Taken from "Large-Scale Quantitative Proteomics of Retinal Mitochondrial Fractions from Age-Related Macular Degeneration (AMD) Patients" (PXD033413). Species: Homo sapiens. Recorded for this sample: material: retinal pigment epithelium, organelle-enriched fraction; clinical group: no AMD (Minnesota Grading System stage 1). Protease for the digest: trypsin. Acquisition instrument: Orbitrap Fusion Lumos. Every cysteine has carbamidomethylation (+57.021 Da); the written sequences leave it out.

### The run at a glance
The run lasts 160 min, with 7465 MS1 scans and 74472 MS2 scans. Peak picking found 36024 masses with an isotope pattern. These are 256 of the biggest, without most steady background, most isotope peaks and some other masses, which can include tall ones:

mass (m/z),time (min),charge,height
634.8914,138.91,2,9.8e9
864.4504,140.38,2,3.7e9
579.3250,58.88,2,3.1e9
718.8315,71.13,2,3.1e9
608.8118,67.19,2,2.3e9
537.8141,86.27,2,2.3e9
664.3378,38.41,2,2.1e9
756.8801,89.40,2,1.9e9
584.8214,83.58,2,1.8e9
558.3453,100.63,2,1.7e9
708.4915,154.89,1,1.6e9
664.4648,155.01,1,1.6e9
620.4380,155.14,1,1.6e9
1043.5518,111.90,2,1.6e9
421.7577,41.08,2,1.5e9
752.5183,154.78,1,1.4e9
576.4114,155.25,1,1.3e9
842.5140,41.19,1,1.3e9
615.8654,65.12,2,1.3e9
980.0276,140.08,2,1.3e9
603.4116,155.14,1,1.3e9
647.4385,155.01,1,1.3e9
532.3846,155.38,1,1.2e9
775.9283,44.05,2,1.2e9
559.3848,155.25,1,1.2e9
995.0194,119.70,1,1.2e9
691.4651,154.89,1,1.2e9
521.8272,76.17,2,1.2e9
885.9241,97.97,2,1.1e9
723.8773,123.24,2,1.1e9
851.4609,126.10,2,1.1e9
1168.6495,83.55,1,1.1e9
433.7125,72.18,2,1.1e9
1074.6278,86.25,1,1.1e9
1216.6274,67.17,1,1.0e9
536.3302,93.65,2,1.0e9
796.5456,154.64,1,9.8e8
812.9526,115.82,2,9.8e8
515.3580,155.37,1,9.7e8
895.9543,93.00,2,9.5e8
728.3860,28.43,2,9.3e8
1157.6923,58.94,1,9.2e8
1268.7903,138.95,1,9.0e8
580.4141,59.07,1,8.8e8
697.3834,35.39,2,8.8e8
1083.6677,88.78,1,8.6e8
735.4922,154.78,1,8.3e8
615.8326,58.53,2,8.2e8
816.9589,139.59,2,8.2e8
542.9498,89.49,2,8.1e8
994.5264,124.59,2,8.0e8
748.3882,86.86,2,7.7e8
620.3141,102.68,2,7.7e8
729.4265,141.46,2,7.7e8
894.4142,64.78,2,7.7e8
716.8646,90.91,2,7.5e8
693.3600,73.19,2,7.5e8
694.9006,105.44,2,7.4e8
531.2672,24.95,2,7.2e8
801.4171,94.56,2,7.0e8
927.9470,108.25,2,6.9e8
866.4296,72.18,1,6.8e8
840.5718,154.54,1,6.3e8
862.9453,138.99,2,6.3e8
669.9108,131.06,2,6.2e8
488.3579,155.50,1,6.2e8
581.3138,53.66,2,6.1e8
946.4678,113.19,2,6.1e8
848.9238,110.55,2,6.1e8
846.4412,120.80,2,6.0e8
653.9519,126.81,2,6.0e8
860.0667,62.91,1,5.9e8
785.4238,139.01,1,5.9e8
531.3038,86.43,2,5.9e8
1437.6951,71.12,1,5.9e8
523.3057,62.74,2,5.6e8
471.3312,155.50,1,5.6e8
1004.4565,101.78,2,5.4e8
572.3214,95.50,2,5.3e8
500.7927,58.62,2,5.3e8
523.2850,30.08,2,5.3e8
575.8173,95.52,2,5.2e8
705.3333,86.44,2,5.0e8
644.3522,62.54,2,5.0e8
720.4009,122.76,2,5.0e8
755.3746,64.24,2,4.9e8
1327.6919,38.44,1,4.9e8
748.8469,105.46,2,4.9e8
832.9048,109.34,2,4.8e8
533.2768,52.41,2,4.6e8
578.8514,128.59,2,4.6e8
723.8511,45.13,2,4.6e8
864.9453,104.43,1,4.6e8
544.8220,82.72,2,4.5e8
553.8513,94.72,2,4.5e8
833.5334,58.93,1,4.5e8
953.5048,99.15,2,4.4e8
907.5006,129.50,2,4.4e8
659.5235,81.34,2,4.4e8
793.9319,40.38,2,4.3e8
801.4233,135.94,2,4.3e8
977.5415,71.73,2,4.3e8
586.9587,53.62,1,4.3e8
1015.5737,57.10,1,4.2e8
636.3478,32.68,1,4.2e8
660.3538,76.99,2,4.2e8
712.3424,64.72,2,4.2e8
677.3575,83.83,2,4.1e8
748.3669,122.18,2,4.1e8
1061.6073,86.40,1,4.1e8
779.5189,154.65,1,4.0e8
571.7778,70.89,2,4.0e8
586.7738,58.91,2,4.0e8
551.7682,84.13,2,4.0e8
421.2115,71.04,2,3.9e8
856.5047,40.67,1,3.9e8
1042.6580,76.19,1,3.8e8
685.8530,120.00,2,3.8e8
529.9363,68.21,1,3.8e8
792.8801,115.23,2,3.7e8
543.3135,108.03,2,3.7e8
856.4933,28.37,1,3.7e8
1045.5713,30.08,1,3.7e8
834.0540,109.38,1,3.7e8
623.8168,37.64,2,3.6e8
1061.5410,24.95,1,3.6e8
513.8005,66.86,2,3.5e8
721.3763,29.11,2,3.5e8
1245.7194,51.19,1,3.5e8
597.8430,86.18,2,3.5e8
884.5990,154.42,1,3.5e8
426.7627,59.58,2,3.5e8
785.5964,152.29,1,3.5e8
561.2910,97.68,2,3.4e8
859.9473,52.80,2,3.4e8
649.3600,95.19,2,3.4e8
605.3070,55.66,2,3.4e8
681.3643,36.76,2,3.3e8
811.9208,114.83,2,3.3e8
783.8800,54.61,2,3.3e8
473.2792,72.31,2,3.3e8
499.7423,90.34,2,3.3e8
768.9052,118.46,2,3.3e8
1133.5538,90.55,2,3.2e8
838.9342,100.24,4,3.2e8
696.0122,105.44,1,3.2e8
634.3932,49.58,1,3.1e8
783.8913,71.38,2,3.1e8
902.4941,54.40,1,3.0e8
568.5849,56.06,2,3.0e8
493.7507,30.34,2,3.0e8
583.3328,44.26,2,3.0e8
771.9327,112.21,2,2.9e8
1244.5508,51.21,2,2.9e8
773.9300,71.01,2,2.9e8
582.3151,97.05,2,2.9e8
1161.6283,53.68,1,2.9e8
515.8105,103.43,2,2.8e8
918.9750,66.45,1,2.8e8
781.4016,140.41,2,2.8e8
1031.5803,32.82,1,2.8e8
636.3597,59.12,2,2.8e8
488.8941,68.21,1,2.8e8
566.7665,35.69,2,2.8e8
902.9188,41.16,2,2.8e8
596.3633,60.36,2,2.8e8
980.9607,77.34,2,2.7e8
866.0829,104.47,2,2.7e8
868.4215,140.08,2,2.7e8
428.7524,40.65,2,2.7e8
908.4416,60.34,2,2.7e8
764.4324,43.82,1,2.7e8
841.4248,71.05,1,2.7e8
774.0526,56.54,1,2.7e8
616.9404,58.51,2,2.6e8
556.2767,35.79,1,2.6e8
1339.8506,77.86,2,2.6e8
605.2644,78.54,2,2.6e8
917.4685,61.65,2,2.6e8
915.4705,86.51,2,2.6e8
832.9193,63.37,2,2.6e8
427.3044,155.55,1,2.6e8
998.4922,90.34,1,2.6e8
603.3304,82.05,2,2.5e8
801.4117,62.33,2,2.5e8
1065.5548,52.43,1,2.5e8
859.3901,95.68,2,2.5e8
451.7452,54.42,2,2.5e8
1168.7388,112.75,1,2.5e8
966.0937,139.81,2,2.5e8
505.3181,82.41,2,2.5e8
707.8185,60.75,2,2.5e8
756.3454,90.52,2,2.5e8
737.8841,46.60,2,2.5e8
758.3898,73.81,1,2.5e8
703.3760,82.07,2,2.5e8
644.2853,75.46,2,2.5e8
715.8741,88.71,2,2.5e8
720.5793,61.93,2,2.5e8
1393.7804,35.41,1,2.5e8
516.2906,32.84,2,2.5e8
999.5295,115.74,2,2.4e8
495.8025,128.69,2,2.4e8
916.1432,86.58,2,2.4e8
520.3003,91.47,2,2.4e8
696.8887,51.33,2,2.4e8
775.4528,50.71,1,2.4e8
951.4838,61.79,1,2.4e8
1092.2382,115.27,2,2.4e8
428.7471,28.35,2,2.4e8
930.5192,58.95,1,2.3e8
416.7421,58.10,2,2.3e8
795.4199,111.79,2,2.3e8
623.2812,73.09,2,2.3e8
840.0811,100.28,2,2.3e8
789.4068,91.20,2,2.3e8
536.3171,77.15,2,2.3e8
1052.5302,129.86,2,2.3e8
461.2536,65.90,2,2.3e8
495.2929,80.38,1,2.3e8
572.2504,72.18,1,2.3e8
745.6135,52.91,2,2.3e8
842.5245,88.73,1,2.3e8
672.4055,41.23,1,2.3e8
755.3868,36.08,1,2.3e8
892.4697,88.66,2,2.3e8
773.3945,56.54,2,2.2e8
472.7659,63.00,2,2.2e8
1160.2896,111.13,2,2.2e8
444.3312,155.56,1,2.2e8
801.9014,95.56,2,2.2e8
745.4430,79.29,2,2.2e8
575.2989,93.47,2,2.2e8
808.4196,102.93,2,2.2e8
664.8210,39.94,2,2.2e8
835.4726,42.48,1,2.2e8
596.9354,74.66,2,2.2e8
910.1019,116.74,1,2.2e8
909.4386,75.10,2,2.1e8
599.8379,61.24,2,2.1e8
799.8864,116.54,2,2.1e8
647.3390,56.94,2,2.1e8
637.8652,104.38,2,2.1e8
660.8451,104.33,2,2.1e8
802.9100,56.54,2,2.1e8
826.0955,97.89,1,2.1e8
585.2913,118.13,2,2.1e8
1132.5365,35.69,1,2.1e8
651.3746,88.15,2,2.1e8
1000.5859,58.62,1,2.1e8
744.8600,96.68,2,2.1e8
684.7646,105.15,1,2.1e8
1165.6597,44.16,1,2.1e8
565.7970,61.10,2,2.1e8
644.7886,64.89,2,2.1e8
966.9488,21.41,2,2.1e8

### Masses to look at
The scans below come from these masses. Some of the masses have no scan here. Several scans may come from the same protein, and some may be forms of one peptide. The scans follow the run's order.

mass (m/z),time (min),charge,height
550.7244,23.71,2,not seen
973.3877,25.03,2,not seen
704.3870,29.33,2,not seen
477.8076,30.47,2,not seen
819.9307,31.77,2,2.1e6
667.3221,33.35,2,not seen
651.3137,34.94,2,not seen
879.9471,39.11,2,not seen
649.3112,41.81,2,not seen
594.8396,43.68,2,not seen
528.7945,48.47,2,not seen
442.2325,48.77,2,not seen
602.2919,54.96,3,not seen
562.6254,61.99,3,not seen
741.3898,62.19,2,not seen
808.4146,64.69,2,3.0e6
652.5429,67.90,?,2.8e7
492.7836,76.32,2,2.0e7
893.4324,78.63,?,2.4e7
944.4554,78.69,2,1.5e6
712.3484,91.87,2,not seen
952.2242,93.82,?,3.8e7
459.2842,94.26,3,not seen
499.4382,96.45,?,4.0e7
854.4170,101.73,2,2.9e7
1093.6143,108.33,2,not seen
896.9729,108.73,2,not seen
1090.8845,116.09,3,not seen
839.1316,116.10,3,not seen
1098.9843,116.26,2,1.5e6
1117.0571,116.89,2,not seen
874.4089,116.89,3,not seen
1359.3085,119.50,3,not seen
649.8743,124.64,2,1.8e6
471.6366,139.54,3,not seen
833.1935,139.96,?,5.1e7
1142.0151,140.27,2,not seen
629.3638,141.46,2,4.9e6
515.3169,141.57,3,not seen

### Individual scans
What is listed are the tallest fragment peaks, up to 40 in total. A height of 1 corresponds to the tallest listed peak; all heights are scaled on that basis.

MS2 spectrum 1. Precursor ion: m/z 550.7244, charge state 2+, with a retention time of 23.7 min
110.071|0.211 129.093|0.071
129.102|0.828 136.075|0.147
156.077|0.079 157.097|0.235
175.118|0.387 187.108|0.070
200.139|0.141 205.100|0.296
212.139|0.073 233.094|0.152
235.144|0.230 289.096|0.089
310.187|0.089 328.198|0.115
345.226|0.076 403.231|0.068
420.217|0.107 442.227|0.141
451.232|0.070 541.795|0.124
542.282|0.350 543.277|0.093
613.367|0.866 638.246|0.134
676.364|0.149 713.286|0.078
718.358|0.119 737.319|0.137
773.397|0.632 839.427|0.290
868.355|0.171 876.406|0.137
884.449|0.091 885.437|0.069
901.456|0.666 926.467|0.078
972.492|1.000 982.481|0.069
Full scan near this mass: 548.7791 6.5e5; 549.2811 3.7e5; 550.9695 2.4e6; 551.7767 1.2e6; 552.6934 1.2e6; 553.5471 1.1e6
Potential peptides: {"TMMVNCHAH": "75%", "none of these": "25%"}
Source protein: Retinol dehydrogenase 10 (RDH10, Q8IZV5), if the peptide is right
Assigned peaks: 110.071 is immonium H, 156.077 is y1, 205.100 is a2, 233.094 is b2, 638.246 is y5, 737.319 is y6, 868.355 is y7

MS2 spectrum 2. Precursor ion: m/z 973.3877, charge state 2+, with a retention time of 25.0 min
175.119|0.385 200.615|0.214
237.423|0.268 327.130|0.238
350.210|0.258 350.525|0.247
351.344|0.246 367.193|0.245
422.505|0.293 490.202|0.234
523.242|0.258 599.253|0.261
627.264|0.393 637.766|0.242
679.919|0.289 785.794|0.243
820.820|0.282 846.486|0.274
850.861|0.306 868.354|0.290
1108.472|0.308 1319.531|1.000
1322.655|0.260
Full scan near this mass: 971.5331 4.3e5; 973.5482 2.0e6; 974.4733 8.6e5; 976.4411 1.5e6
Potential peptides: {"NDPYHPDHFNCANCGK": "60%", "none of these": "40%"}
Source protein: LIM and senescent cell antigen-like-containing domain protein 1 (LIMS1, P48059), if the peptide is right
Assigned peaks: 327.130 is b3, 490.202 is b4, 599.253 is a5, 627.264 is b5, 1319.531 is y11

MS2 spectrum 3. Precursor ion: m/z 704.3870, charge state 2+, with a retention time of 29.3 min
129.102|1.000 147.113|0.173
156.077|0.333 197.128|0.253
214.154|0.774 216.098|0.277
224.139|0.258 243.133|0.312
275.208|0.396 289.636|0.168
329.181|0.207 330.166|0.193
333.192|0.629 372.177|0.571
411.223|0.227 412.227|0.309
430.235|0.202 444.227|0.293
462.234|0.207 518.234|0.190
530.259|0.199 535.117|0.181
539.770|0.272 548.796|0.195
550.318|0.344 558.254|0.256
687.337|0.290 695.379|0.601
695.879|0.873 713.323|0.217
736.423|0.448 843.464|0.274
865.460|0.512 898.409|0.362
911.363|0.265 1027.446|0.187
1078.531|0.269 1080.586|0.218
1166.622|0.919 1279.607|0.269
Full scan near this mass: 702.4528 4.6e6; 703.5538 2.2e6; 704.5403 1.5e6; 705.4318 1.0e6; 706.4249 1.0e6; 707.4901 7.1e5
Potential peptides: {"QISTLESVSTSKK": "99%"}
Source protein: E3 UFM1-protein ligase 1 (UFL1, O94874)
Assigned peaks: 129.102 is y1-H2O, 147.113 is y1, 214.154 is a2, 224.139 is b2-H2O, 243.133 is internal-LE, 275.208 is y2, 329.181 is b3, 330.166 is internal-LES, 550.318 is y5, 695.379 is precursor-H2O++, 695.879 is precursor-NH3++, 736.423 is y7, 865.460 is y8, 1166.622 is y11

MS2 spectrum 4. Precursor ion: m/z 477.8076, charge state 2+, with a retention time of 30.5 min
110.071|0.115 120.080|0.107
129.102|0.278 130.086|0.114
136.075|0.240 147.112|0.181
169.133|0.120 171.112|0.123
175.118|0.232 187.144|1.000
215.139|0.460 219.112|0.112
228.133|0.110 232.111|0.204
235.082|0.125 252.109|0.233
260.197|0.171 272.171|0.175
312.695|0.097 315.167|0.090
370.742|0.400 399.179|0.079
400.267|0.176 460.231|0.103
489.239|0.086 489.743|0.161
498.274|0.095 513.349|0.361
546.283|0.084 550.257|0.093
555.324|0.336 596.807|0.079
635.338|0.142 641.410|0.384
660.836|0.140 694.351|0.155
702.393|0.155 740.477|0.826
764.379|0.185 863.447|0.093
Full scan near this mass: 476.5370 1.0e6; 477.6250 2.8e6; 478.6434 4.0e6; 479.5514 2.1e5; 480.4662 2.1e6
Potential peptides: {"TIVQLKPR": "99%"}
Source protein: Microtubule-actin cross-linking factor 1, isoforms 1/2/3/4/5 (MACF1, Q9UPN3)
Assigned peaks: 175.118 is y1, 187.144 is a2, 215.139 is b2, 228.133 is internal-VQ, 272.171 is y2, 312.695 is y5-NH3++, 370.742 is y6++, 400.267 is y3, 513.349 is y4, 641.410 is y5, 740.477 is y6
Another precursor seems to contribute: LGATIDVEHSHVR, 3+, precursor 478.59. Ions: 171.112 is b2, 498.274 is y4, 635.338 is y5, 764.379 is y6, 863.447 is y7

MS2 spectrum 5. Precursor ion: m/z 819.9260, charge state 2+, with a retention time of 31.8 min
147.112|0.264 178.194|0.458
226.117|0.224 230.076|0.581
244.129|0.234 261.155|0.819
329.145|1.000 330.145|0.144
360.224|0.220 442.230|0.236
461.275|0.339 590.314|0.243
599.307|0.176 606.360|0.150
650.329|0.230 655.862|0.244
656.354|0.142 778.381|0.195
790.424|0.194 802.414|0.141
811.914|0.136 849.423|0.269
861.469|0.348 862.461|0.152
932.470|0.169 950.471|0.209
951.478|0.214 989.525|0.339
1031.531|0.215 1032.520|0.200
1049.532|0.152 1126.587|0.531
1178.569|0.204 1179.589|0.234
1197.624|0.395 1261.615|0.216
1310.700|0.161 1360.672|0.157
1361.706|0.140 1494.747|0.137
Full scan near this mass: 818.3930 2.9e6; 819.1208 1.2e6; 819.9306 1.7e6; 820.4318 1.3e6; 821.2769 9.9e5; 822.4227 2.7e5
Potential peptides: {"NDVLAHQATVETVNK": "99%"}
Source protein: Microtubule-actin cross-linking factor 1, isoforms 1/2/3/4/5 (MACF1, Q9UPN3)
Assigned peaks: 147.112 is y1, 230.076 is b2, 244.129 is y2-NH3, 261.155 is y2, 329.145 is b3, 360.224 is y3, 442.230 is b4, 461.275 is y4, 590.314 is y5, 599.307 is y11++, 650.329 is b6, 655.862 is y12++, 778.381 is b7, 790.424 is y7, 849.423 is b8, 861.469 is y8, 932.470 is b9-H2O, 950.471 is b9, 951.478 is b9 isotope, 989.525 is y9, 1031.531 is b10-H2O, 1032.520 is b10-NH3, 1049.532 is b10, 1126.587 is y10, 1178.569 is b11, 1197.624 is y11, 1261.615 is b12-H2O, 1310.700 is y12, 1360.672 is b13-H2O

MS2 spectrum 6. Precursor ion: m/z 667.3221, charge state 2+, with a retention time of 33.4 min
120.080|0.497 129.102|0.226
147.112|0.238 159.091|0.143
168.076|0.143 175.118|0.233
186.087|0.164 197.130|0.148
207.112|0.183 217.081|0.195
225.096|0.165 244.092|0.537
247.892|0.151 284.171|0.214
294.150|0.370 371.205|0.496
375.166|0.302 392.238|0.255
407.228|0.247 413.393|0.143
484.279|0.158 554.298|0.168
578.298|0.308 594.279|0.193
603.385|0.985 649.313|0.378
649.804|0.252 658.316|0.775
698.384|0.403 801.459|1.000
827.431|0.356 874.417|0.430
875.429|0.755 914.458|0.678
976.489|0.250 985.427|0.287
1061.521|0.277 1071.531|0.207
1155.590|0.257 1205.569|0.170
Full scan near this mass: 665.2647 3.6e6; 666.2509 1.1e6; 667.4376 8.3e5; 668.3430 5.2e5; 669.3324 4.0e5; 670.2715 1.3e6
Potential peptides: {"QGSFSEDVISHK": "99%"}
Source protein: Microtubule-actin cross-linking factor 1, isoforms 1/2/3/4/5 (MACF1, Q9UPN3)
Assigned peaks: 120.080 is immonium F, 129.102 is y1-H2O, 147.112 is y1, 168.076 is b2-H2O, 186.087 is b2, 284.171 is y2, 371.205 is y3, 484.279 is y4, 594.279 is b11++, 658.316 is precursor-H2O++, 698.384 is y6, 827.431 is y7, 914.458 is y8, 1061.521 is y9, 1205.569 is y11

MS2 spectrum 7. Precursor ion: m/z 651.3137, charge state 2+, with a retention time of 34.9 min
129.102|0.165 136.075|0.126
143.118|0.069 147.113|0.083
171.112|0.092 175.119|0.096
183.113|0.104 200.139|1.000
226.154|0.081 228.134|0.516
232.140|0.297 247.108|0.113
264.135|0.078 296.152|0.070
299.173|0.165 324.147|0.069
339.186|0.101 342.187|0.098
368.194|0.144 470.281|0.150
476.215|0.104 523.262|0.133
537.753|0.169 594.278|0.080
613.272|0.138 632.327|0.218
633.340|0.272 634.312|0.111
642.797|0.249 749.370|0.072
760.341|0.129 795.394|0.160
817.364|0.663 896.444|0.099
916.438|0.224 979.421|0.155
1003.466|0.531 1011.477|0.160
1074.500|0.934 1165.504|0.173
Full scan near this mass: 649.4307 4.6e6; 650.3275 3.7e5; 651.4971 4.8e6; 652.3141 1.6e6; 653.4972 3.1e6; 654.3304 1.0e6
Potential peptides: {"NIASVGFHEDGR": "99%"}
Source protein: Target of rapamycin complex subunit LST8 (MLST8, Q9BVC4)
Assigned peaks: 175.119 is y1, 200.139 is a2, 228.134 is b2, 232.140 is y2, 299.173 is b3, 368.194 is b4-H2O, 476.215 is y4, 537.753 is y10++, 613.272 is y5, 642.797 is precursor-NH3++, 760.341 is y6, 817.364 is y7, 916.438 is y8, 1003.466 is y9, 1074.500 is y10

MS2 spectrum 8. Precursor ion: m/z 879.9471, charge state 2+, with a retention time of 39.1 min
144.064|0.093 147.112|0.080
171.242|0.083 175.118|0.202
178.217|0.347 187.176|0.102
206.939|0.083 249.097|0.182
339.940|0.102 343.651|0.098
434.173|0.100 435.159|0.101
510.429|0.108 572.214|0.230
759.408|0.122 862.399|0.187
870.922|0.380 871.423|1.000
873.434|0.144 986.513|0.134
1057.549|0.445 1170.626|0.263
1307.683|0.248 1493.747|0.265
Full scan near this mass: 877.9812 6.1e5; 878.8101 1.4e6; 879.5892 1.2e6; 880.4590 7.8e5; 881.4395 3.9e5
Potential peptides: {"QHADHLALNEEIVNR": "99%"}
Source protein: a variant or close relative of Microtubule-actin cross-linking factor 1, isoforms 1/2/3/4/5 (MACF1, Q9UPN3)
Assigned peaks: 175.118 is y1, 249.097 is b2-NH3, 434.173 is b4-H2O, 435.159 is b4-NH3, 572.214 is b5-NH3, 759.408 is y6, 870.922 is precursor-H2O++, 871.423 is precursor-NH3++, 873.434 is y7, 986.513 is y8, 1057.549 is y9, 1170.626 is y10, 1307.683 is y11, 1493.747 is y13

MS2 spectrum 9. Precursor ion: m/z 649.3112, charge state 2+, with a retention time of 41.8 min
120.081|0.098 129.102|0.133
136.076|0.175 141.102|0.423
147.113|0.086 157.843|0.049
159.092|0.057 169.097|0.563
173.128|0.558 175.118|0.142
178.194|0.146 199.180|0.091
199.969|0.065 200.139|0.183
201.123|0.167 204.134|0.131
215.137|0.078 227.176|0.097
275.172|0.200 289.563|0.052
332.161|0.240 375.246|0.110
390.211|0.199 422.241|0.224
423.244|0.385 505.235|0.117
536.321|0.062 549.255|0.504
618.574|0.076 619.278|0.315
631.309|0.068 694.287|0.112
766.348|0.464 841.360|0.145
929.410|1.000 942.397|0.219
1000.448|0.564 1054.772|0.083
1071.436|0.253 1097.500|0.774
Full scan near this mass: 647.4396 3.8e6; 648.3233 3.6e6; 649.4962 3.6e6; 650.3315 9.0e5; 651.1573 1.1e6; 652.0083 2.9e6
Potential peptides: {"IIEM(ox)M(ox)PEFQK": "90%"}
Source protein: Cytosolic 5'-nucleotidase 3A (NT5C3A, Q9H0P0)
Assigned peaks: 120.081 is immonium F, 129.102 is y1-H2O, 147.113 is y1, 199.180 is a2, 227.176 is b2, 275.172 is y2, 422.241 is y3, 631.309 is y5-NH3

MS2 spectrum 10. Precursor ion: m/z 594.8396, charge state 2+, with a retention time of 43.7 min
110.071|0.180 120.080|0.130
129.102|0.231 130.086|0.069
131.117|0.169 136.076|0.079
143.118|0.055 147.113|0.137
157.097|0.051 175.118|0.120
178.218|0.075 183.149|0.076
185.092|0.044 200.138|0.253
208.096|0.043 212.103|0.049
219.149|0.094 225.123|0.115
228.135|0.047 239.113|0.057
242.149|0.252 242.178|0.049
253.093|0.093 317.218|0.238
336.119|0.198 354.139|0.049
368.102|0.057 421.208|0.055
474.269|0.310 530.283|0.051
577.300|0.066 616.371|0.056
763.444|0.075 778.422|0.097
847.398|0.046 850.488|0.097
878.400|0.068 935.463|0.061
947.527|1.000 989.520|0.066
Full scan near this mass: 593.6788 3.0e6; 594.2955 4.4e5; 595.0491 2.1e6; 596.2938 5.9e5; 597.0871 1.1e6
Potential peptides: {"LQPSFEALKR": "99%"}
Source protein: Microtubule-actin cross-linking factor 1, isoforms 1/2/3/4/5 (MACF1, Q9UPN3)
Assigned peaks: 120.080 is immonium F, 157.097 is internal-PS-CO, 175.118 is y1, 185.092 is internal-PS, 225.123 is b2-NH3, 242.149 is b2, 474.269 is y8++, 616.371 is y5, 763.444 is y6, 947.527 is y8

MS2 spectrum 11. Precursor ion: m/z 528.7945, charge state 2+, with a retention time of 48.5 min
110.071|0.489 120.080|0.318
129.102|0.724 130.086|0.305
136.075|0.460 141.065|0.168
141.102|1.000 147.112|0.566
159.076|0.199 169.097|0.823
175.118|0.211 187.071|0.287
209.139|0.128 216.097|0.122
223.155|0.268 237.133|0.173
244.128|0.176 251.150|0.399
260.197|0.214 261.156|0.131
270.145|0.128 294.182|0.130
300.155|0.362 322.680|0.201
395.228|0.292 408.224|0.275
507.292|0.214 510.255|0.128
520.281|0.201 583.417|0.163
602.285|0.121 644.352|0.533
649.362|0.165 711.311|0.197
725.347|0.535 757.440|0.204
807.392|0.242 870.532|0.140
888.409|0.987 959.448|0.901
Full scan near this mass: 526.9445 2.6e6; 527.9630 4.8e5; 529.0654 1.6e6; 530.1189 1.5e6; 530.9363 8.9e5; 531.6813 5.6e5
Potential peptides: {"GELIHVFNK": "99%"}
Source protein: Cytosolic 5'-nucleotidase 3A (NT5C3A, Q9H0P0)
Assigned peaks: 110.071 is immonium H, 120.080 is immonium F, 129.102 is y1-H2O, 130.086 is y1-NH3, 147.112 is y1, 159.076 is a2, 187.071 is b2, 244.128 is y2-NH3, 261.156 is y2, 300.155 is b3, 322.680 is y5++, 395.228 is b4-H2O, 408.224 is y3, 507.292 is y4, 520.281 is precursor-NH3++, 644.352 is y5, 649.362 is b6, 757.440 is y6

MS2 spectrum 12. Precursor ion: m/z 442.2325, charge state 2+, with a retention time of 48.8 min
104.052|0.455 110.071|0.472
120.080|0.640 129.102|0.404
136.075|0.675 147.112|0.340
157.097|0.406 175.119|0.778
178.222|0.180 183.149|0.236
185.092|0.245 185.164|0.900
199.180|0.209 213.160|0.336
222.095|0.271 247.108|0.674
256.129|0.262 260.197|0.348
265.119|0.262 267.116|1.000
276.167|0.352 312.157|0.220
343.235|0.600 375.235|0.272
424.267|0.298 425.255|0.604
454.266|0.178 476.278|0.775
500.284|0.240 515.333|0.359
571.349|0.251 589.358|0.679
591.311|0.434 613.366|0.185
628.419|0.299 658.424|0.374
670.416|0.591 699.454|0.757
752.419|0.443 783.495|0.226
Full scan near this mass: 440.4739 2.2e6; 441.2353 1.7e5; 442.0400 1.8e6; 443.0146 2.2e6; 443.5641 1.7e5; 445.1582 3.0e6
Potential peptides: {"MYISELK": "99%"}
Source protein: Microtubule-actin cross-linking factor 1, isoforms 1/2/3/4/5 (MACF1, Q9UPN3)
Assigned peaks: 104.052 is immonium M, 129.102 is y1-H2O, 136.075 is immonium Y, 147.112 is y1, 260.197 is y2, 267.116 is a2, 476.278 is y4, 571.349 is y5-H2O, 589.358 is y5, 752.419 is y6

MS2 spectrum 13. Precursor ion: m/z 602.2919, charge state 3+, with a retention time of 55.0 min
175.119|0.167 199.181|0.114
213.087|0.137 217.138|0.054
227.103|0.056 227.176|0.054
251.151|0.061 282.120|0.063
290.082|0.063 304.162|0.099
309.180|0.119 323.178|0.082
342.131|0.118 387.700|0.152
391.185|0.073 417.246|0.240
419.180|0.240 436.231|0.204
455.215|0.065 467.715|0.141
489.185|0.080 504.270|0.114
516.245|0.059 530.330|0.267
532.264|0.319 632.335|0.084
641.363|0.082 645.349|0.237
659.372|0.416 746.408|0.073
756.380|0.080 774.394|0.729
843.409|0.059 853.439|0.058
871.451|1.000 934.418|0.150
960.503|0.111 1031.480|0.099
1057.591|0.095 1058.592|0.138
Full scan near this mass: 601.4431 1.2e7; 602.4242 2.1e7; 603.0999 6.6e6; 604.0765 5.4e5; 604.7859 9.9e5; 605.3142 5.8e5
Potential peptides: {"SGHHLLECPDELIER": "99%"}
Source protein: Retinol dehydrogenase 10 (RDH10, Q8IZV5)
Assigned peaks: 175.119 is y1, 199.181 is internal-LL-CO, 213.087 is internal-PD, 227.176 is internal-LL, 251.151 is internal-HL, 282.120 is b3, 290.082 is internal-EC, 304.162 is y2, 323.178 is b6++, 342.131 is internal-PDE, 387.700 is b7++, 391.185 is a4, 417.246 is y3, 419.180 is b4, 436.231 is y7++, 455.215 is internal-PDEL, 467.715 is b8++, 504.270 is a5, 516.245 is b9++, 530.330 is y4, 532.264 is b5, 641.363 is y5-H2O, 645.349 is b6, 659.372 is y5, 756.380 is b7-H2O, 774.394 is b7, 853.439 is y7-H2O, 871.451 is y7, 934.418 is b8, 1031.480 is b9

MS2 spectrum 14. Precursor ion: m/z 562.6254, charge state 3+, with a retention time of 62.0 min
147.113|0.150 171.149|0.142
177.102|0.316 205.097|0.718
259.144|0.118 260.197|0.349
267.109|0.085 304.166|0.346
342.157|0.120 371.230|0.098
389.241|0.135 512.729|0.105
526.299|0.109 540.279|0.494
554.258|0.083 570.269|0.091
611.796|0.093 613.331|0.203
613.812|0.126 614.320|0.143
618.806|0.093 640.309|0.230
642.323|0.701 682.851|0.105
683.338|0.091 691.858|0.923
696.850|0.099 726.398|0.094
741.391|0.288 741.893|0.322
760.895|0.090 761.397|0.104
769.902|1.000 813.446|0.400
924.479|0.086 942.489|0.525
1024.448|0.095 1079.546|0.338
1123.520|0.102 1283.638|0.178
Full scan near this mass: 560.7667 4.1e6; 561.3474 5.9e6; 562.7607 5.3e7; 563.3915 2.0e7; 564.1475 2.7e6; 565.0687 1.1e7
Potential peptides: {"FGVVGFHESLSHELK": "99%"}
Source protein: Retinol dehydrogenase 10 (RDH10, Q8IZV5)
Assigned peaks: 147.113 is y1, 177.102 is a2, 205.097 is b2, 260.197 is y2, 267.109 is internal-HE, 304.166 is b3, 342.157 is internal-GFH, 371.230 is y3-H2O, 389.241 is y3, 526.299 is y4, 540.279 is y9++, 613.331 is y5, 613.812 is y10++, 640.309 is b12-H2O++, 642.323 is y11++, 682.851 is y12-H2O++, 683.338 is y12-NH3++, 691.858 is y12++, 741.391 is y13++, 741.893 is y13++ isotope, 760.895 is y14-H2O++, 761.397 is y14-H2O++ isotope, 769.902 is y14++, 813.446 is y7, 924.479 is y8-H2O, 942.489 is y8, 1079.546 is y9, 1283.638 is y11

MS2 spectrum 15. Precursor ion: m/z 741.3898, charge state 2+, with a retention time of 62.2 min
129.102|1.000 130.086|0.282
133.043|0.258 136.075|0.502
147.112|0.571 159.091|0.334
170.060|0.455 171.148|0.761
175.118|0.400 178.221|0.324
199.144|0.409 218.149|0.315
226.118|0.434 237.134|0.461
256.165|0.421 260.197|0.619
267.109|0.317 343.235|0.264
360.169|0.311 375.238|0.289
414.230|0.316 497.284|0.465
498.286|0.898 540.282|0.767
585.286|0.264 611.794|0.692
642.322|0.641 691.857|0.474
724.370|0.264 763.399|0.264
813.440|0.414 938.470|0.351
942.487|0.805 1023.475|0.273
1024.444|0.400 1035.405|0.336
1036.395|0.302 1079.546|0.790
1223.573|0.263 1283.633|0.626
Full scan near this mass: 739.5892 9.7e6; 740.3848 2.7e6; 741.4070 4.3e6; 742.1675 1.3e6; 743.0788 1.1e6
Relative to scan 14, the neutral mass is about 204.09 Da lighter. Shared peaks include that scan's y2, y7, y8, y9, y9++, y11, y11++ and y12++.
Potential peptides: {"VVGFHESLSHELK": "99%"}
Source protein: Retinol dehydrogenase 10 (RDH10, Q8IZV5)
Assigned peaks: 129.102 is y1-H2O, 130.086 is y1-NH3, 147.112 is y1, 171.148 is a2, 199.144 is b2, 256.165 is b3, 260.197 is y2, 267.109 is internal-HE, 540.282 is y9++, 611.794 is b11++, 642.322 is y11++, 691.857 is y12++, 813.440 is y7, 938.470 is b9-H2O, 942.487 is y8, 1079.546 is y9, 1283.633 is y11

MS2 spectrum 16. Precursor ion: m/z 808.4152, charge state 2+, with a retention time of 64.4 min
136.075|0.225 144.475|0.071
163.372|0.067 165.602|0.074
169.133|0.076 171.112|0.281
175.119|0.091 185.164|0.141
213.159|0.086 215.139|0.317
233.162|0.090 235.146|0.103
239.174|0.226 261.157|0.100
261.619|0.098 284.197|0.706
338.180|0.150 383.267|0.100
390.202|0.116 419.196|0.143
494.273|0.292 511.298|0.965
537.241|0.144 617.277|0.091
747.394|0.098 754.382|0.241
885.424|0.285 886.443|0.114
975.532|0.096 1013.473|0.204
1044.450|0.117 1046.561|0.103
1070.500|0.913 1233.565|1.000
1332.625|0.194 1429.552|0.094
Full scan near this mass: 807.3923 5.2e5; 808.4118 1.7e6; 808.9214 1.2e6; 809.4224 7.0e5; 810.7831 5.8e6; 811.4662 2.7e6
Potential peptides: {"VALVYGQMNEPPGAR(me)": "35%", "none of these": "65%"}
Source protein: ATP synthase F(1) complex subunit beta, mitochondrial (ATP5F1B, P06576), if the peptide is right
Assigned peaks: 136.075 is immonium Y, 171.112 is b2, 185.164 is internal-LV-CO, 213.159 is internal-LV, 284.197 is b3, 383.267 is b4, 494.273 is y5-NH3, 511.298 is y5, 617.277 is y11++, 754.382 is y7, 885.424 is y8, 1013.473 is y9, 1070.500 is y10, 1233.565 is y11, 1332.625 is y12

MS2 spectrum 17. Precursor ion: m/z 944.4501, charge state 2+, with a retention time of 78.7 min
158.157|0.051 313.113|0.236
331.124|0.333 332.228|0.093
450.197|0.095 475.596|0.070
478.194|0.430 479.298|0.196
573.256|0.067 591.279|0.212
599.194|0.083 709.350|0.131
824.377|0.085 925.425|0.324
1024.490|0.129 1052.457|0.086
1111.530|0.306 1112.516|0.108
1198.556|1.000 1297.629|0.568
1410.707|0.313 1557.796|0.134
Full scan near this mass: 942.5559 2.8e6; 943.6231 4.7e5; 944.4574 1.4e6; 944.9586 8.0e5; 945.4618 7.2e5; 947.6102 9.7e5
Potential peptides: {"DSQFLVSSVTDDDFGKK": "99%"}
Source protein: NF-X1-type zinc finger protein NFXL1 (NFXL1, Q6ZNB6)
Assigned peaks: 313.113 is b3-H2O, 331.124 is b3, 332.228 is y3, 450.197 is a4, 478.194 is b4, 479.298 is y4, 591.279 is b5, 709.350 is y6, 824.377 is y7, 925.425 is y8, 1024.490 is y9, 1111.530 is y10, 1198.556 is y11, 1297.629 is y12, 1410.707 is y13

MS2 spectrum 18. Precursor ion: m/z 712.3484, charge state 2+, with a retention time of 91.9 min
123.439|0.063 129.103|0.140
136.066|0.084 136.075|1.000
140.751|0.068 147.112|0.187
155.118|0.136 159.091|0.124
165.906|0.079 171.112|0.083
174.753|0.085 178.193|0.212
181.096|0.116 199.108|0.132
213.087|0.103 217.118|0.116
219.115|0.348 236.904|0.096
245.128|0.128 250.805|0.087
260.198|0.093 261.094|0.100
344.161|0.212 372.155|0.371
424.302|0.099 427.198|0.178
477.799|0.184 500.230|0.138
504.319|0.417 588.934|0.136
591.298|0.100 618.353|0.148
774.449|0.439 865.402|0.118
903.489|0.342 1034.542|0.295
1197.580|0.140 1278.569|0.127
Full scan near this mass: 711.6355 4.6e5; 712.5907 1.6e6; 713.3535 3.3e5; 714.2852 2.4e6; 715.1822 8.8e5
Potential peptides: {"EPYMEGVNPFIK": "99%"}
Source protein: Ras GTPase-activating protein 1 (RASA1, P20936)
Assigned peaks: 129.103 is y1-H2O, 136.075 is immonium Y, 147.112 is y1, 199.108 is a2, 245.128 is internal-PF, 260.198 is y2, 372.155 is b3-H2O, 504.319 is y4, 618.353 is y5, 774.449 is y7, 903.489 is y8, 1034.542 is y9, 1197.580 is y10

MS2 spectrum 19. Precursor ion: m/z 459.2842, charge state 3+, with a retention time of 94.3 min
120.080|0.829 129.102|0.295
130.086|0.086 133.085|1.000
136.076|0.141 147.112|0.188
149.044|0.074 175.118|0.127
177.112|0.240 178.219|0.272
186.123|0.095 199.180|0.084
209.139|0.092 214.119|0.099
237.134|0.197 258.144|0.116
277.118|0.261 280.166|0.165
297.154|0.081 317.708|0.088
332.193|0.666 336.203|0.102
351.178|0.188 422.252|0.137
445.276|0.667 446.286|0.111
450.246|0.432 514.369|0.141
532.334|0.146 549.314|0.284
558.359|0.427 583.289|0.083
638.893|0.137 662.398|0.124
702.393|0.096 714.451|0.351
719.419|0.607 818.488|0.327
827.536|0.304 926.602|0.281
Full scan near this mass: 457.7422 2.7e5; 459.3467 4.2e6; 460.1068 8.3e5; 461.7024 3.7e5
Potential peptides: {"VNVHVLGVLLGQK": "99%"}
Source protein: Superkiller complex protein 3 (SKIC3, Q6PGP7)
Assigned peaks: 129.102 is y1-H2O, 130.086 is y1-NH3, 147.112 is y1, 186.123 is a2, 209.139 is internal-VH-CO, 214.119 is b2, 237.134 is internal-VH, 258.144 is y2-NH3, 332.193 is y3, 336.203 is internal-VHV, 351.178 is internal-NVH, 422.252 is a4, 445.276 is y4, 450.246 is b4, 532.334 is y10++, 549.314 is b5, 558.359 is y5, 638.893 is y12++, 662.398 is b6, 702.393 is b7-NH3, 714.451 is y7, 719.419 is b7, 818.488 is b8, 827.536 is y8, 926.602 is y9

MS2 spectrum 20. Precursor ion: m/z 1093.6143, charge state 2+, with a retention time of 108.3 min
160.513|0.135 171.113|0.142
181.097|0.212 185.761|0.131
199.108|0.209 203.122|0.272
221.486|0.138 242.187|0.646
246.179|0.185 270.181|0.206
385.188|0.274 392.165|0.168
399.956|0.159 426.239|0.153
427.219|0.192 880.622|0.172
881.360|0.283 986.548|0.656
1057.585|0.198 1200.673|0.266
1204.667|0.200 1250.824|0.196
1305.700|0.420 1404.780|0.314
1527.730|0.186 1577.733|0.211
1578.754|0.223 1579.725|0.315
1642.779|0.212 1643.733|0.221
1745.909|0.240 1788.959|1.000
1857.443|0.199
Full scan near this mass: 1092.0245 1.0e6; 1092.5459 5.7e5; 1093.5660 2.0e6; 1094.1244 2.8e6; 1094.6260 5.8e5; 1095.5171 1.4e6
Potential peptides: {"GVLKPGMVVTFAPVNVTTEVK": "90%"}
Source protein: Elongation factor 1-alpha 1 (EEF1A1, P68104) (or a close relative)
Assigned peaks: 242.187 is a3, 246.179 is y2, 270.181 is b3, 385.188 is internal-PGMV, 986.548 is y9, 1057.585 is y10, 1200.673 is b12, 1204.667 is y11, 1305.700 is y12, 1404.780 is y13, 1788.959 is y17

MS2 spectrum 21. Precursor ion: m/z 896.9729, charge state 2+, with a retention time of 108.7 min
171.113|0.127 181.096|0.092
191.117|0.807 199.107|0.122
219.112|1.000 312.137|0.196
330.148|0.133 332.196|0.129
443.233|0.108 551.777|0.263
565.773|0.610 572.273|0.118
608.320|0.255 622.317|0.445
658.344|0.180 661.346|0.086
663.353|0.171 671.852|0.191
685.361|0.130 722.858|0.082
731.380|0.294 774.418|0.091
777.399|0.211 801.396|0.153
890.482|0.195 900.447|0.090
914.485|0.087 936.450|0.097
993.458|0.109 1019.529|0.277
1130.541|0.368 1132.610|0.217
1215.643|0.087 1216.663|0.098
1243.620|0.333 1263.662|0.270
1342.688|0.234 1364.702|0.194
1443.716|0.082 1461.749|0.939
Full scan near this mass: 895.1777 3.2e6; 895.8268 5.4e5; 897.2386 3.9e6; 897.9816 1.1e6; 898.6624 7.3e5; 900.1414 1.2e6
Potential peptides: {"AFLPTMLEINHGHIVT": "99%"}
Source protein: Retinol dehydrogenase 10 (RDH10, Q8IZV5)
Assigned peaks: 171.113 is internal-PT-CO, 181.096 is internal-PT-H2O, 191.117 is a2, 199.107 is internal-PT, 219.112 is b2, 312.137 is internal-PTM-H2O, 330.148 is internal-PTM, 332.196 is b3, 443.233 is internal-LPTM, 572.273 is internal-PTMLE, 661.346 is b6, 663.353 is y6, 685.361 is internal-PTMLEI, 722.858 is b13-NH3++, 731.380 is b13++, 774.418 is b7, 777.399 is y7, 890.482 is y8, 1019.529 is y9, 1132.610 is y10, 1263.662 is y11, 1364.702 is y12, 1443.716 is b13-H2O, 1461.749 is b13

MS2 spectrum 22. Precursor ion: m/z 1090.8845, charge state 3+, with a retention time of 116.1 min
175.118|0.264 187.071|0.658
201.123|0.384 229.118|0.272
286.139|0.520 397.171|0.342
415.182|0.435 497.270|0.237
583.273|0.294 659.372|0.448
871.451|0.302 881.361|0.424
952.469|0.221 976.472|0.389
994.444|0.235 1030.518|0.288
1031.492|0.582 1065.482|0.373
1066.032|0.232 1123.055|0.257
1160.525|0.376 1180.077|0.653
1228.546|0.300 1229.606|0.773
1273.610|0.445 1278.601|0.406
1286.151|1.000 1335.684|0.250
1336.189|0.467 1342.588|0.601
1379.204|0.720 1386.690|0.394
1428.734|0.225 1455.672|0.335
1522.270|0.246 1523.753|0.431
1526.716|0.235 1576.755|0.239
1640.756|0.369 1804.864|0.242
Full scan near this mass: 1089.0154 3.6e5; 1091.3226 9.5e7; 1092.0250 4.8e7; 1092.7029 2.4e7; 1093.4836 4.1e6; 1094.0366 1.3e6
Compared with scan 13, the neutral mass is about 1465.78 Da heavier. The peaks in common include that scan's y1, y5 and y7.
Potential peptides: {"EVGEVSVLVNNAGVVSGHHLLECPDELIER": "99%"}
Source protein: Retinol dehydrogenase 10 (RDH10, Q8IZV5)
Assigned peaks: 175.118 is y1, 187.071 is internal-GE, 201.123 is a2, 229.118 is b2, 286.139 is b3, 397.171 is b4-H2O, 415.182 is b4, 583.273 is b6-H2O, 659.372 is y5, 871.451 is y7, 952.469 is y16++, 1030.518 is y18++, 1066.032 is y19++, 1123.055 is y20++, 1160.525 is y9, 1180.077 is y21++, 1229.606 is y22++, 1273.610 is y10, 1286.151 is y23++, 1335.684 is y24++, 1336.189 is y24++ isotope, 1379.204 is y25++, 1386.690 is y11, 1428.734 is y26++, 1523.753 is y12, 1804.864 is y15
Another precursor seems to contribute: MVPTINAINYALGNEM(ox)VCR, 2+, precursor 1091.52. Ions: 881.361 is y7, 994.444 is y8, 1065.482 is y9, 1228.546 is y10, 1342.588 is y11, 1455.672 is y12, 1526.716 is y13, 1640.756 is y14

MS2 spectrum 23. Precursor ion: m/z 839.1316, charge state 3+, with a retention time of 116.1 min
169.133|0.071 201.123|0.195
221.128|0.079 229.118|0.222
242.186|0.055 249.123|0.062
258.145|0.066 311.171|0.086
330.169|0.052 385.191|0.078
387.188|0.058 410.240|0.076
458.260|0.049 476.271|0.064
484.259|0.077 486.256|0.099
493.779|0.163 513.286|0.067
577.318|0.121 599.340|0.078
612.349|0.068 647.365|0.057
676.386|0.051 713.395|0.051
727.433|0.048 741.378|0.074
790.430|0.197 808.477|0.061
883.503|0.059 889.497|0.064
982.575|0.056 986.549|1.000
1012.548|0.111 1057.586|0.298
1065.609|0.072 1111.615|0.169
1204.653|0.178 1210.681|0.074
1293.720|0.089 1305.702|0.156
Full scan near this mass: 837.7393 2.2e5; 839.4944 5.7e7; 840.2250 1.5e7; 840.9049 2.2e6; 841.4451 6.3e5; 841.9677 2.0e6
Relative to scan 20, this peptide measures about 329.16 Da heavier. Recurring here: that scan's y9, y10, y11 and y12. Moved by the same mass: that scan's b3 to 599.340 (b6 here).
Potential peptides: {"VETGVLKPGMVVTFAPVNVTTEVK": "99%"}
Source protein: Elongation factor 1-alpha 1 (EEF1A1, P68104) (or a close relative)
Assigned peaks: 201.123 is a2, 221.128 is internal-TF-CO, 229.118 is b2, 242.186 is internal-LK, 249.123 is internal-TF, 258.145 is internal-TGV, 311.171 is internal-PVN, 330.169 is b3, 385.191 is internal-PGMV, 387.188 is b4, 410.240 is internal-PVNV, 458.260 is y4-H2O, 476.271 is y4, 484.259 is internal-PGMVV, 486.256 is b5, 493.779 is y9++, 577.318 is y5, 599.340 is b6, 647.365 is b13-H2O++, 676.386 is y6, 727.433 is b7, 790.430 is y7, 889.497 is y8, 986.549 is y9, 1012.548 is b10, 1057.586 is y10, 1111.615 is b11, 1204.653 is y11, 1210.681 is b12, 1293.720 is b13-H2O, 1305.702 is y12

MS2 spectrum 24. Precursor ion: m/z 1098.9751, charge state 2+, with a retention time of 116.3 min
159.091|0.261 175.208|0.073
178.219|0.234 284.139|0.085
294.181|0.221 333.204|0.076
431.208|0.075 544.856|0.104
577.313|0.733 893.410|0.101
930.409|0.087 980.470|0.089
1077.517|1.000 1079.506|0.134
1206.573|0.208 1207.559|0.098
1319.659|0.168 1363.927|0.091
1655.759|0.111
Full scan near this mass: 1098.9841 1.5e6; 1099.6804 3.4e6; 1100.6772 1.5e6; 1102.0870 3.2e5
Potential peptides: {"SGWNGDNM(ox)LEPSANMPWFK": "60%", "SGW(ox)NGDNMLEPSANMPWFK": "25%"}
The doubt is over which residue is modified.
Source protein: Elongation factor 1-alpha 1 (EEF1A1, P68104) (or a close relative)
Assigned peaks for the leading candidate: 159.091 is immonium W, 284.139 is internal-PW, 294.181 is y2, 431.208 is internal-PWF, 577.313 is y4, 980.470 is y8, 1077.517 is y9, 1206.573 is y10, 1319.659 is y11

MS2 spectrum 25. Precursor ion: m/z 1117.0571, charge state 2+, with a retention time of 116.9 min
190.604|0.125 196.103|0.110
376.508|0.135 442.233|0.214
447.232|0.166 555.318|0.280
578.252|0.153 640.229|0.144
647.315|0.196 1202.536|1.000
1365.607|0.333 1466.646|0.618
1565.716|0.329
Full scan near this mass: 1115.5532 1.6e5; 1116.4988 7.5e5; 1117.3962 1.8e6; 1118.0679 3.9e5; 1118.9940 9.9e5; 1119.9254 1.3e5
Potential peptides: {"EALAGLLVTYPNSQEAENWK": "90%"}
Source protein: Microtubule-actin cross-linking factor 1, isoforms 1/2/3/4/5 (MACF1, Q9UPN3)
Assigned peaks: 442.233 is b5, 447.232 is y3, 555.318 is b6, 647.315 is y5, 1202.536 is y10, 1365.607 is y11, 1466.646 is y12, 1565.716 is y13

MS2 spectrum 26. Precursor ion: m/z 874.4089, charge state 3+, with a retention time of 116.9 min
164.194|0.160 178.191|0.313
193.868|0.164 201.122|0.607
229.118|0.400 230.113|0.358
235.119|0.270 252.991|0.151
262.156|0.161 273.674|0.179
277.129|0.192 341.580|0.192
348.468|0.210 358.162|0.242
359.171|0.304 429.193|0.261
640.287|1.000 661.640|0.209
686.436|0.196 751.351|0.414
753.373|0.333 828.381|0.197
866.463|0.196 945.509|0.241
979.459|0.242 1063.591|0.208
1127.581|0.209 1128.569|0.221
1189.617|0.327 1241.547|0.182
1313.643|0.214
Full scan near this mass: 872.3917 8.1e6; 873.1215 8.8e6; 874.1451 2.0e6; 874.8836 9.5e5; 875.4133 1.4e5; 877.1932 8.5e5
Potential peptides: {"DLEAADAAALQAGNGEEEILPHCNL": "90%"}
Source protein: Retinol dehydrogenase 10 (RDH10, Q8IZV5)
Assigned peaks: 201.122 is a2, 229.118 is b2, 358.162 is b3, 429.193 is b4, 640.287 is y5, 753.373 is y6, 828.381 is b9, 866.463 is y7

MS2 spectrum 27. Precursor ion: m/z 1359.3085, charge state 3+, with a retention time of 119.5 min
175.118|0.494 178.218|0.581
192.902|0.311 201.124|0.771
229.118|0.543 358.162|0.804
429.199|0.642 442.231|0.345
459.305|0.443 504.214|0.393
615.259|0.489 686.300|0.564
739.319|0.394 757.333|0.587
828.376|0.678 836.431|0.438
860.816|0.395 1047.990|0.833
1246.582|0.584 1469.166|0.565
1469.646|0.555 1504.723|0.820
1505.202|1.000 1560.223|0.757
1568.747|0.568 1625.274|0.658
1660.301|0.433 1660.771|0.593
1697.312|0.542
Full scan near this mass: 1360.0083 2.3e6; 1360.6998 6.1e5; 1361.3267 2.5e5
Relative to scan 26, the neutral mass is about 1454.70 Da heavier. The peaks in common include scan 26's b2, b3, b4 and b9.
Potential peptides: {"DLEAADAAALQAGNGEEEILPHCNLQVFTYTCDVGKR": "90%"}
Source protein: Retinol dehydrogenase 10 (RDH10, Q8IZV5)
Assigned peaks: 175.118 is y1, 201.124 is a2, 229.118 is b2, 358.162 is b3, 429.199 is b4, 459.305 is y4, 615.259 is b6, 686.300 is b7, 739.319 is b8-H2O, 757.333 is b8, 828.376 is b9, 1047.990 is y17++, 1246.582 is y10, 1660.301 is y29++

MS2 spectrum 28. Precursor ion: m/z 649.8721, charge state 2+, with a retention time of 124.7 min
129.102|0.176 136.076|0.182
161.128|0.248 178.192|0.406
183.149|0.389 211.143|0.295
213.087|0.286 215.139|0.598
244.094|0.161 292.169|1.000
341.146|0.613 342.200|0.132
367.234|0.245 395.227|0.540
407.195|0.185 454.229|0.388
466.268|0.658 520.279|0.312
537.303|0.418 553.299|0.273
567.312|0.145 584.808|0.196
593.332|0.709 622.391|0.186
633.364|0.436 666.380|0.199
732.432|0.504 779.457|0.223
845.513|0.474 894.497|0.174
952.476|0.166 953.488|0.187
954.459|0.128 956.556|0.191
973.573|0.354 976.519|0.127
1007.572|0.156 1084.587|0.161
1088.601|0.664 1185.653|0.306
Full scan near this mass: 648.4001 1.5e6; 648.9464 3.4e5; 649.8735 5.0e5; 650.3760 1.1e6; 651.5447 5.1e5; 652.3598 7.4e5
Potential peptides: no reliable match

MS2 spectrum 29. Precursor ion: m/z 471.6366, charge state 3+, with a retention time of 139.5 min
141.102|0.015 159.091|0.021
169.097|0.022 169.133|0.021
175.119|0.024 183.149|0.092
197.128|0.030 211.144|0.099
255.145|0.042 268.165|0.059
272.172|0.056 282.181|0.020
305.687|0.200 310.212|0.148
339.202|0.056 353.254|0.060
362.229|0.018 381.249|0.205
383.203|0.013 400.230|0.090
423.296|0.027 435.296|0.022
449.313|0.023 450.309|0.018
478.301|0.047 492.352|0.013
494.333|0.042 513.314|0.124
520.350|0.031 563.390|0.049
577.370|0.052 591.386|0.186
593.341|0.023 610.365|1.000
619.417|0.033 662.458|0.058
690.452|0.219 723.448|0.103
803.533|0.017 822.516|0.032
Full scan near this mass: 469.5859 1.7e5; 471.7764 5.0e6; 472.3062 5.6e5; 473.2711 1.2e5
Potential peptides: {"APVLPLVLPLQPR": "99%"}
Source protein: Rod outer segment membrane protein 1 (ROM1, Q03395)
Assigned peaks: 141.102 is a2, 169.097 is b2, 169.133 is internal-PV-CO, 175.119 is y1, 183.149 is internal-LP-CO, 197.128 is internal-PV, 211.144 is internal-LP, 255.145 is y2-NH3, 268.165 is b3, 272.172 is y2, 305.687 is y5++, 310.212 is internal-PVL, 339.202 is internal-PLQ, 353.254 is a4, 362.229 is y6++, 381.249 is b4, 383.203 is y3-NH3, 400.230 is y3, 423.296 is internal-VLPL, 450.309 is a5, 478.301 is b5, 513.314 is y4, 520.350 is internal-PVLPL, 563.390 is a6, 591.386 is b6, 593.341 is y5-NH3, 610.365 is y5, 619.417 is internal-PVLPLV, 662.458 is a7, 690.452 is b7, 723.448 is y6, 803.533 is b8, 822.516 is y7

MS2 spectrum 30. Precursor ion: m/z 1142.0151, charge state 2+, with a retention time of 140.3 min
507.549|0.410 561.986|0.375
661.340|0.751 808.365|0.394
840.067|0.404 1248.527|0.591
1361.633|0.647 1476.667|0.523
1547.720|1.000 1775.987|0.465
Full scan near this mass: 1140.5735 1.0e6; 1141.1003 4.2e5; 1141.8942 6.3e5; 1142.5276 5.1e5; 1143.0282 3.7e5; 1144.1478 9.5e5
Potential peptides: {"EMFSQLADLDDELDGMGAIGR": "60%", "none of these": "40%"}
Source protein: Microtubule-actin cross-linking factor 1, isoforms 1/2/3/4/5 (MACF1, Q9UPN3), if the peptide is right
Assigned peaks: 661.340 is y7, 1248.527 is b11-NH3, 1361.633 is y13, 1476.667 is y14, 1547.720 is y15

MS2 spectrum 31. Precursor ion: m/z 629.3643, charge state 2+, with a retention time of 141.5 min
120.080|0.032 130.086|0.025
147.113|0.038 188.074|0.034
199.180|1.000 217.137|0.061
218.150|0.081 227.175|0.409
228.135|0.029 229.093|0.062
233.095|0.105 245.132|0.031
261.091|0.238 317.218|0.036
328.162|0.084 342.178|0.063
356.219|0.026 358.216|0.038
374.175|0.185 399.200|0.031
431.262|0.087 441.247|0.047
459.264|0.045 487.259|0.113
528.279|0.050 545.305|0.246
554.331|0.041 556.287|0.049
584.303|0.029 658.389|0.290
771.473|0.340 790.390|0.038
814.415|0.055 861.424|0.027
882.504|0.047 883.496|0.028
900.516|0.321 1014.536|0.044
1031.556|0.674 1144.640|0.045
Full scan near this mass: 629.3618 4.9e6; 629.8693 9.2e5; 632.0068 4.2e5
Potential peptides: {"LIMELINNVAK": "99%"}
Source protein: ATP synthase F(1) complex subunit beta, mitochondrial (ATP5F1B, P06576)
Assigned peaks: 130.086 is y1-NH3, 147.113 is y1, 199.180 is a2, 217.137 is internal-IM-CO, 218.150 is y2, 227.175 is b2, 228.135 is internal-IN, 229.093 is internal-NN, 233.095 is internal-ME-CO, 245.132 is internal-IM, 261.091 is internal-ME, 317.218 is y3, 328.162 is internal-NNV, 342.178 is internal-INN, 356.219 is internal-ELI, 358.216 is b3, 374.175 is internal-IME, 399.200 is internal-NNVA, 431.262 is y4, 441.247 is internal-INNV, 459.264 is a4, 487.259 is b4, 528.279 is y5-NH3, 545.305 is y5, 658.389 is y6, 771.473 is y7, 882.504 is y8-H2O, 883.496 is y8-NH3, 900.516 is y8, 1014.536 is y9-NH3, 1031.556 is y9, 1144.640 is y10

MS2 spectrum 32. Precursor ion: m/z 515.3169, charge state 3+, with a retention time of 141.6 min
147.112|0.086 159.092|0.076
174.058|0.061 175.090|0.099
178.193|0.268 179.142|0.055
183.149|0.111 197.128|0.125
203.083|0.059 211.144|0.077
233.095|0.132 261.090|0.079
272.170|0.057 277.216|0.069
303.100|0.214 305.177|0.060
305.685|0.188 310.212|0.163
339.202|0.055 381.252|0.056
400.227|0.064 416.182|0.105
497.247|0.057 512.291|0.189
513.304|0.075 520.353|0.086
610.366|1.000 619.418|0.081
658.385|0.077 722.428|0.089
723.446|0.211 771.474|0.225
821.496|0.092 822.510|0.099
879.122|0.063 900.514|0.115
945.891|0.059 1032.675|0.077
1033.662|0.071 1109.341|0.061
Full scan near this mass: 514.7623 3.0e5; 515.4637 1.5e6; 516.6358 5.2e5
Against scan 29, this peptide measures about 131.04 Da heavier. The peaks in common include that scan's y2, y3, y4, y5, y5++, y6 and y7. Shifted by that mass: scan 29's b4 to 512.291 (b5 here), b6 to 722.428 (b7 here), b7 to 821.496 (b8 here).
Potential peptides: {"MAPVLPLVLPLQPR": "99%"}
Source protein: Rod outer segment membrane protein 1 (ROM1, Q03395)
Assigned peaks: 175.090 is a2, 183.149 is internal-LP-CO, 197.128 is internal-PV, 203.083 is b2, 211.144 is internal-LP, 272.170 is y2, 305.685 is y5++, 310.212 is internal-PVL, 339.202 is internal-PLQ, 400.227 is y3, 512.291 is b5, 513.304 is y4, 610.366 is y5, 619.418 is internal-PVLPLV, 722.428 is b7, 723.446 is y6, 821.496 is b8, 822.510 is y7, 1032.675 is y9

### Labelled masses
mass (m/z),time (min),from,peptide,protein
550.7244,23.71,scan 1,TMMVNCHAH (uncertain),"RDH10, if the peptide is right"
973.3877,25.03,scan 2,NDPYHPDHFNCANCGK (uncertain),"LIMS1, if the peptide is right"
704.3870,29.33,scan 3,QISTLESVSTSKK,UFL1
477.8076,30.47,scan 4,TIVQLKPR,MACF1
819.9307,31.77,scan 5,NDVLAHQATVETVNK,MACF1
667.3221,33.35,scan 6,QGSFSEDVISHK,MACF1
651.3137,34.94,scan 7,NIASVGFHEDGR,MLST8
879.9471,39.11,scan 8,QHADHLALNEEIVNR,a variant or close relative of MACF1
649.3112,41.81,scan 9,IIEM(ox)M(ox)PEFQK,NT5C3A
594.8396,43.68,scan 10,LQPSFEALKR,MACF1
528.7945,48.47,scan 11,GELIHVFNK,NT5C3A
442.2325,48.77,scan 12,MYISELK,MACF1
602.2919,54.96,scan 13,SGHHLLECPDELIER,RDH10
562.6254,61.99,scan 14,FGVVGFHESLSHELK,RDH10
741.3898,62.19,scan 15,VVGFHESLSHELK,RDH10
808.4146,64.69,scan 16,VALVYGQMNEPPGAR(me) (only a guess),"ATP5F1B, if the peptide is right"
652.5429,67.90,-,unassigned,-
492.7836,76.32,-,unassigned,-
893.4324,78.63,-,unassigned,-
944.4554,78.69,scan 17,DSQFLVSSVTDDDFGKK,NFXL1
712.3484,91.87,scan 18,EPYMEGVNPFIK,RASA1
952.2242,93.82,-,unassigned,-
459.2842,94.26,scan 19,VNVHVLGVLLGQK,SKIC3
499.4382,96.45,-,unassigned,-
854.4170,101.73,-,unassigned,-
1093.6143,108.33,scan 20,GVLKPGMVVTFAPVNVTTEVK,EEF1A1 (or a close relative)
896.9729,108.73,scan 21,AFLPTMLEINHGHIVT,RDH10
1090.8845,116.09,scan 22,EVGEVSVLVNNAGVVSGHHLLECPDELIER,RDH10
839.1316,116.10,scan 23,VETGVLKPGMVVTFAPVNVTTEVK,EEF1A1 (or a close relative)
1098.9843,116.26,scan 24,SGWNGDNM(ox)LEPSANMPWFK (site uncertain),EEF1A1 (or a close relative)
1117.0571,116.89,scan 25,EALAGLLVTYPNSQEAENWK,MACF1
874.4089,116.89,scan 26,DLEAADAAALQAGNGEEEILPHCNL,RDH10
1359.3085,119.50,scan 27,DLEAADAAALQAGNGEEEILPHCNLQVFTYTCDVGKR,RDH10
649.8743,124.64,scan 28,unassigned,-
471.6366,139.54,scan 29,APVLPLVLPLQPR,ROM1
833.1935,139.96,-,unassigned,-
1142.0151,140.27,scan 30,EMFSQLADLDDELDGMGAIGR (uncertain),"MACF1, if the peptide is right"
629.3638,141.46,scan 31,LIMELINNVAK,ATP5F1B
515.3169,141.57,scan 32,MAPVLPLVLPLQPR,ROM1

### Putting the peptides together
- Scans 4, 5, 6, 8, 10, 12 and 25: 7 peptides of Microtubule-actin cross-linking factor 1, isoforms 1/2/3/4/5 (MACF1, Q9UPN3) or of its close relatives. Scan 30 may belong here too.
- Scans 9 and 11: 2 peptides of Cytosolic 5'-nucleotidase 3A (NT5C3A, Q9H0P0). These scans cover residues 48-57 and 244-252 of its 336 residues.
- Scans 13, 14, 15, 21, 22, 26 and 27: 7 peptides of Retinol dehydrogenase 10 (RDH10, Q8IZV5). These scans cover residues 86-122, 135-164, 179-194 and 215-229 of its 341 residues. Scan 1 may belong here too.
- Scans 20, 23 and 24: 3 peptides of Elongation factor 1-alpha 1 (EEF1A1, P68104). These scans cover residues 194-212 and 267-290 of its 462 residues. Each could also come from a close relative.
- Scans 29 and 32: 2 peptides of Rod outer segment membrane protein 1 (ROM1, Q03395). These scans cover residues 1-14 of its 351 residues.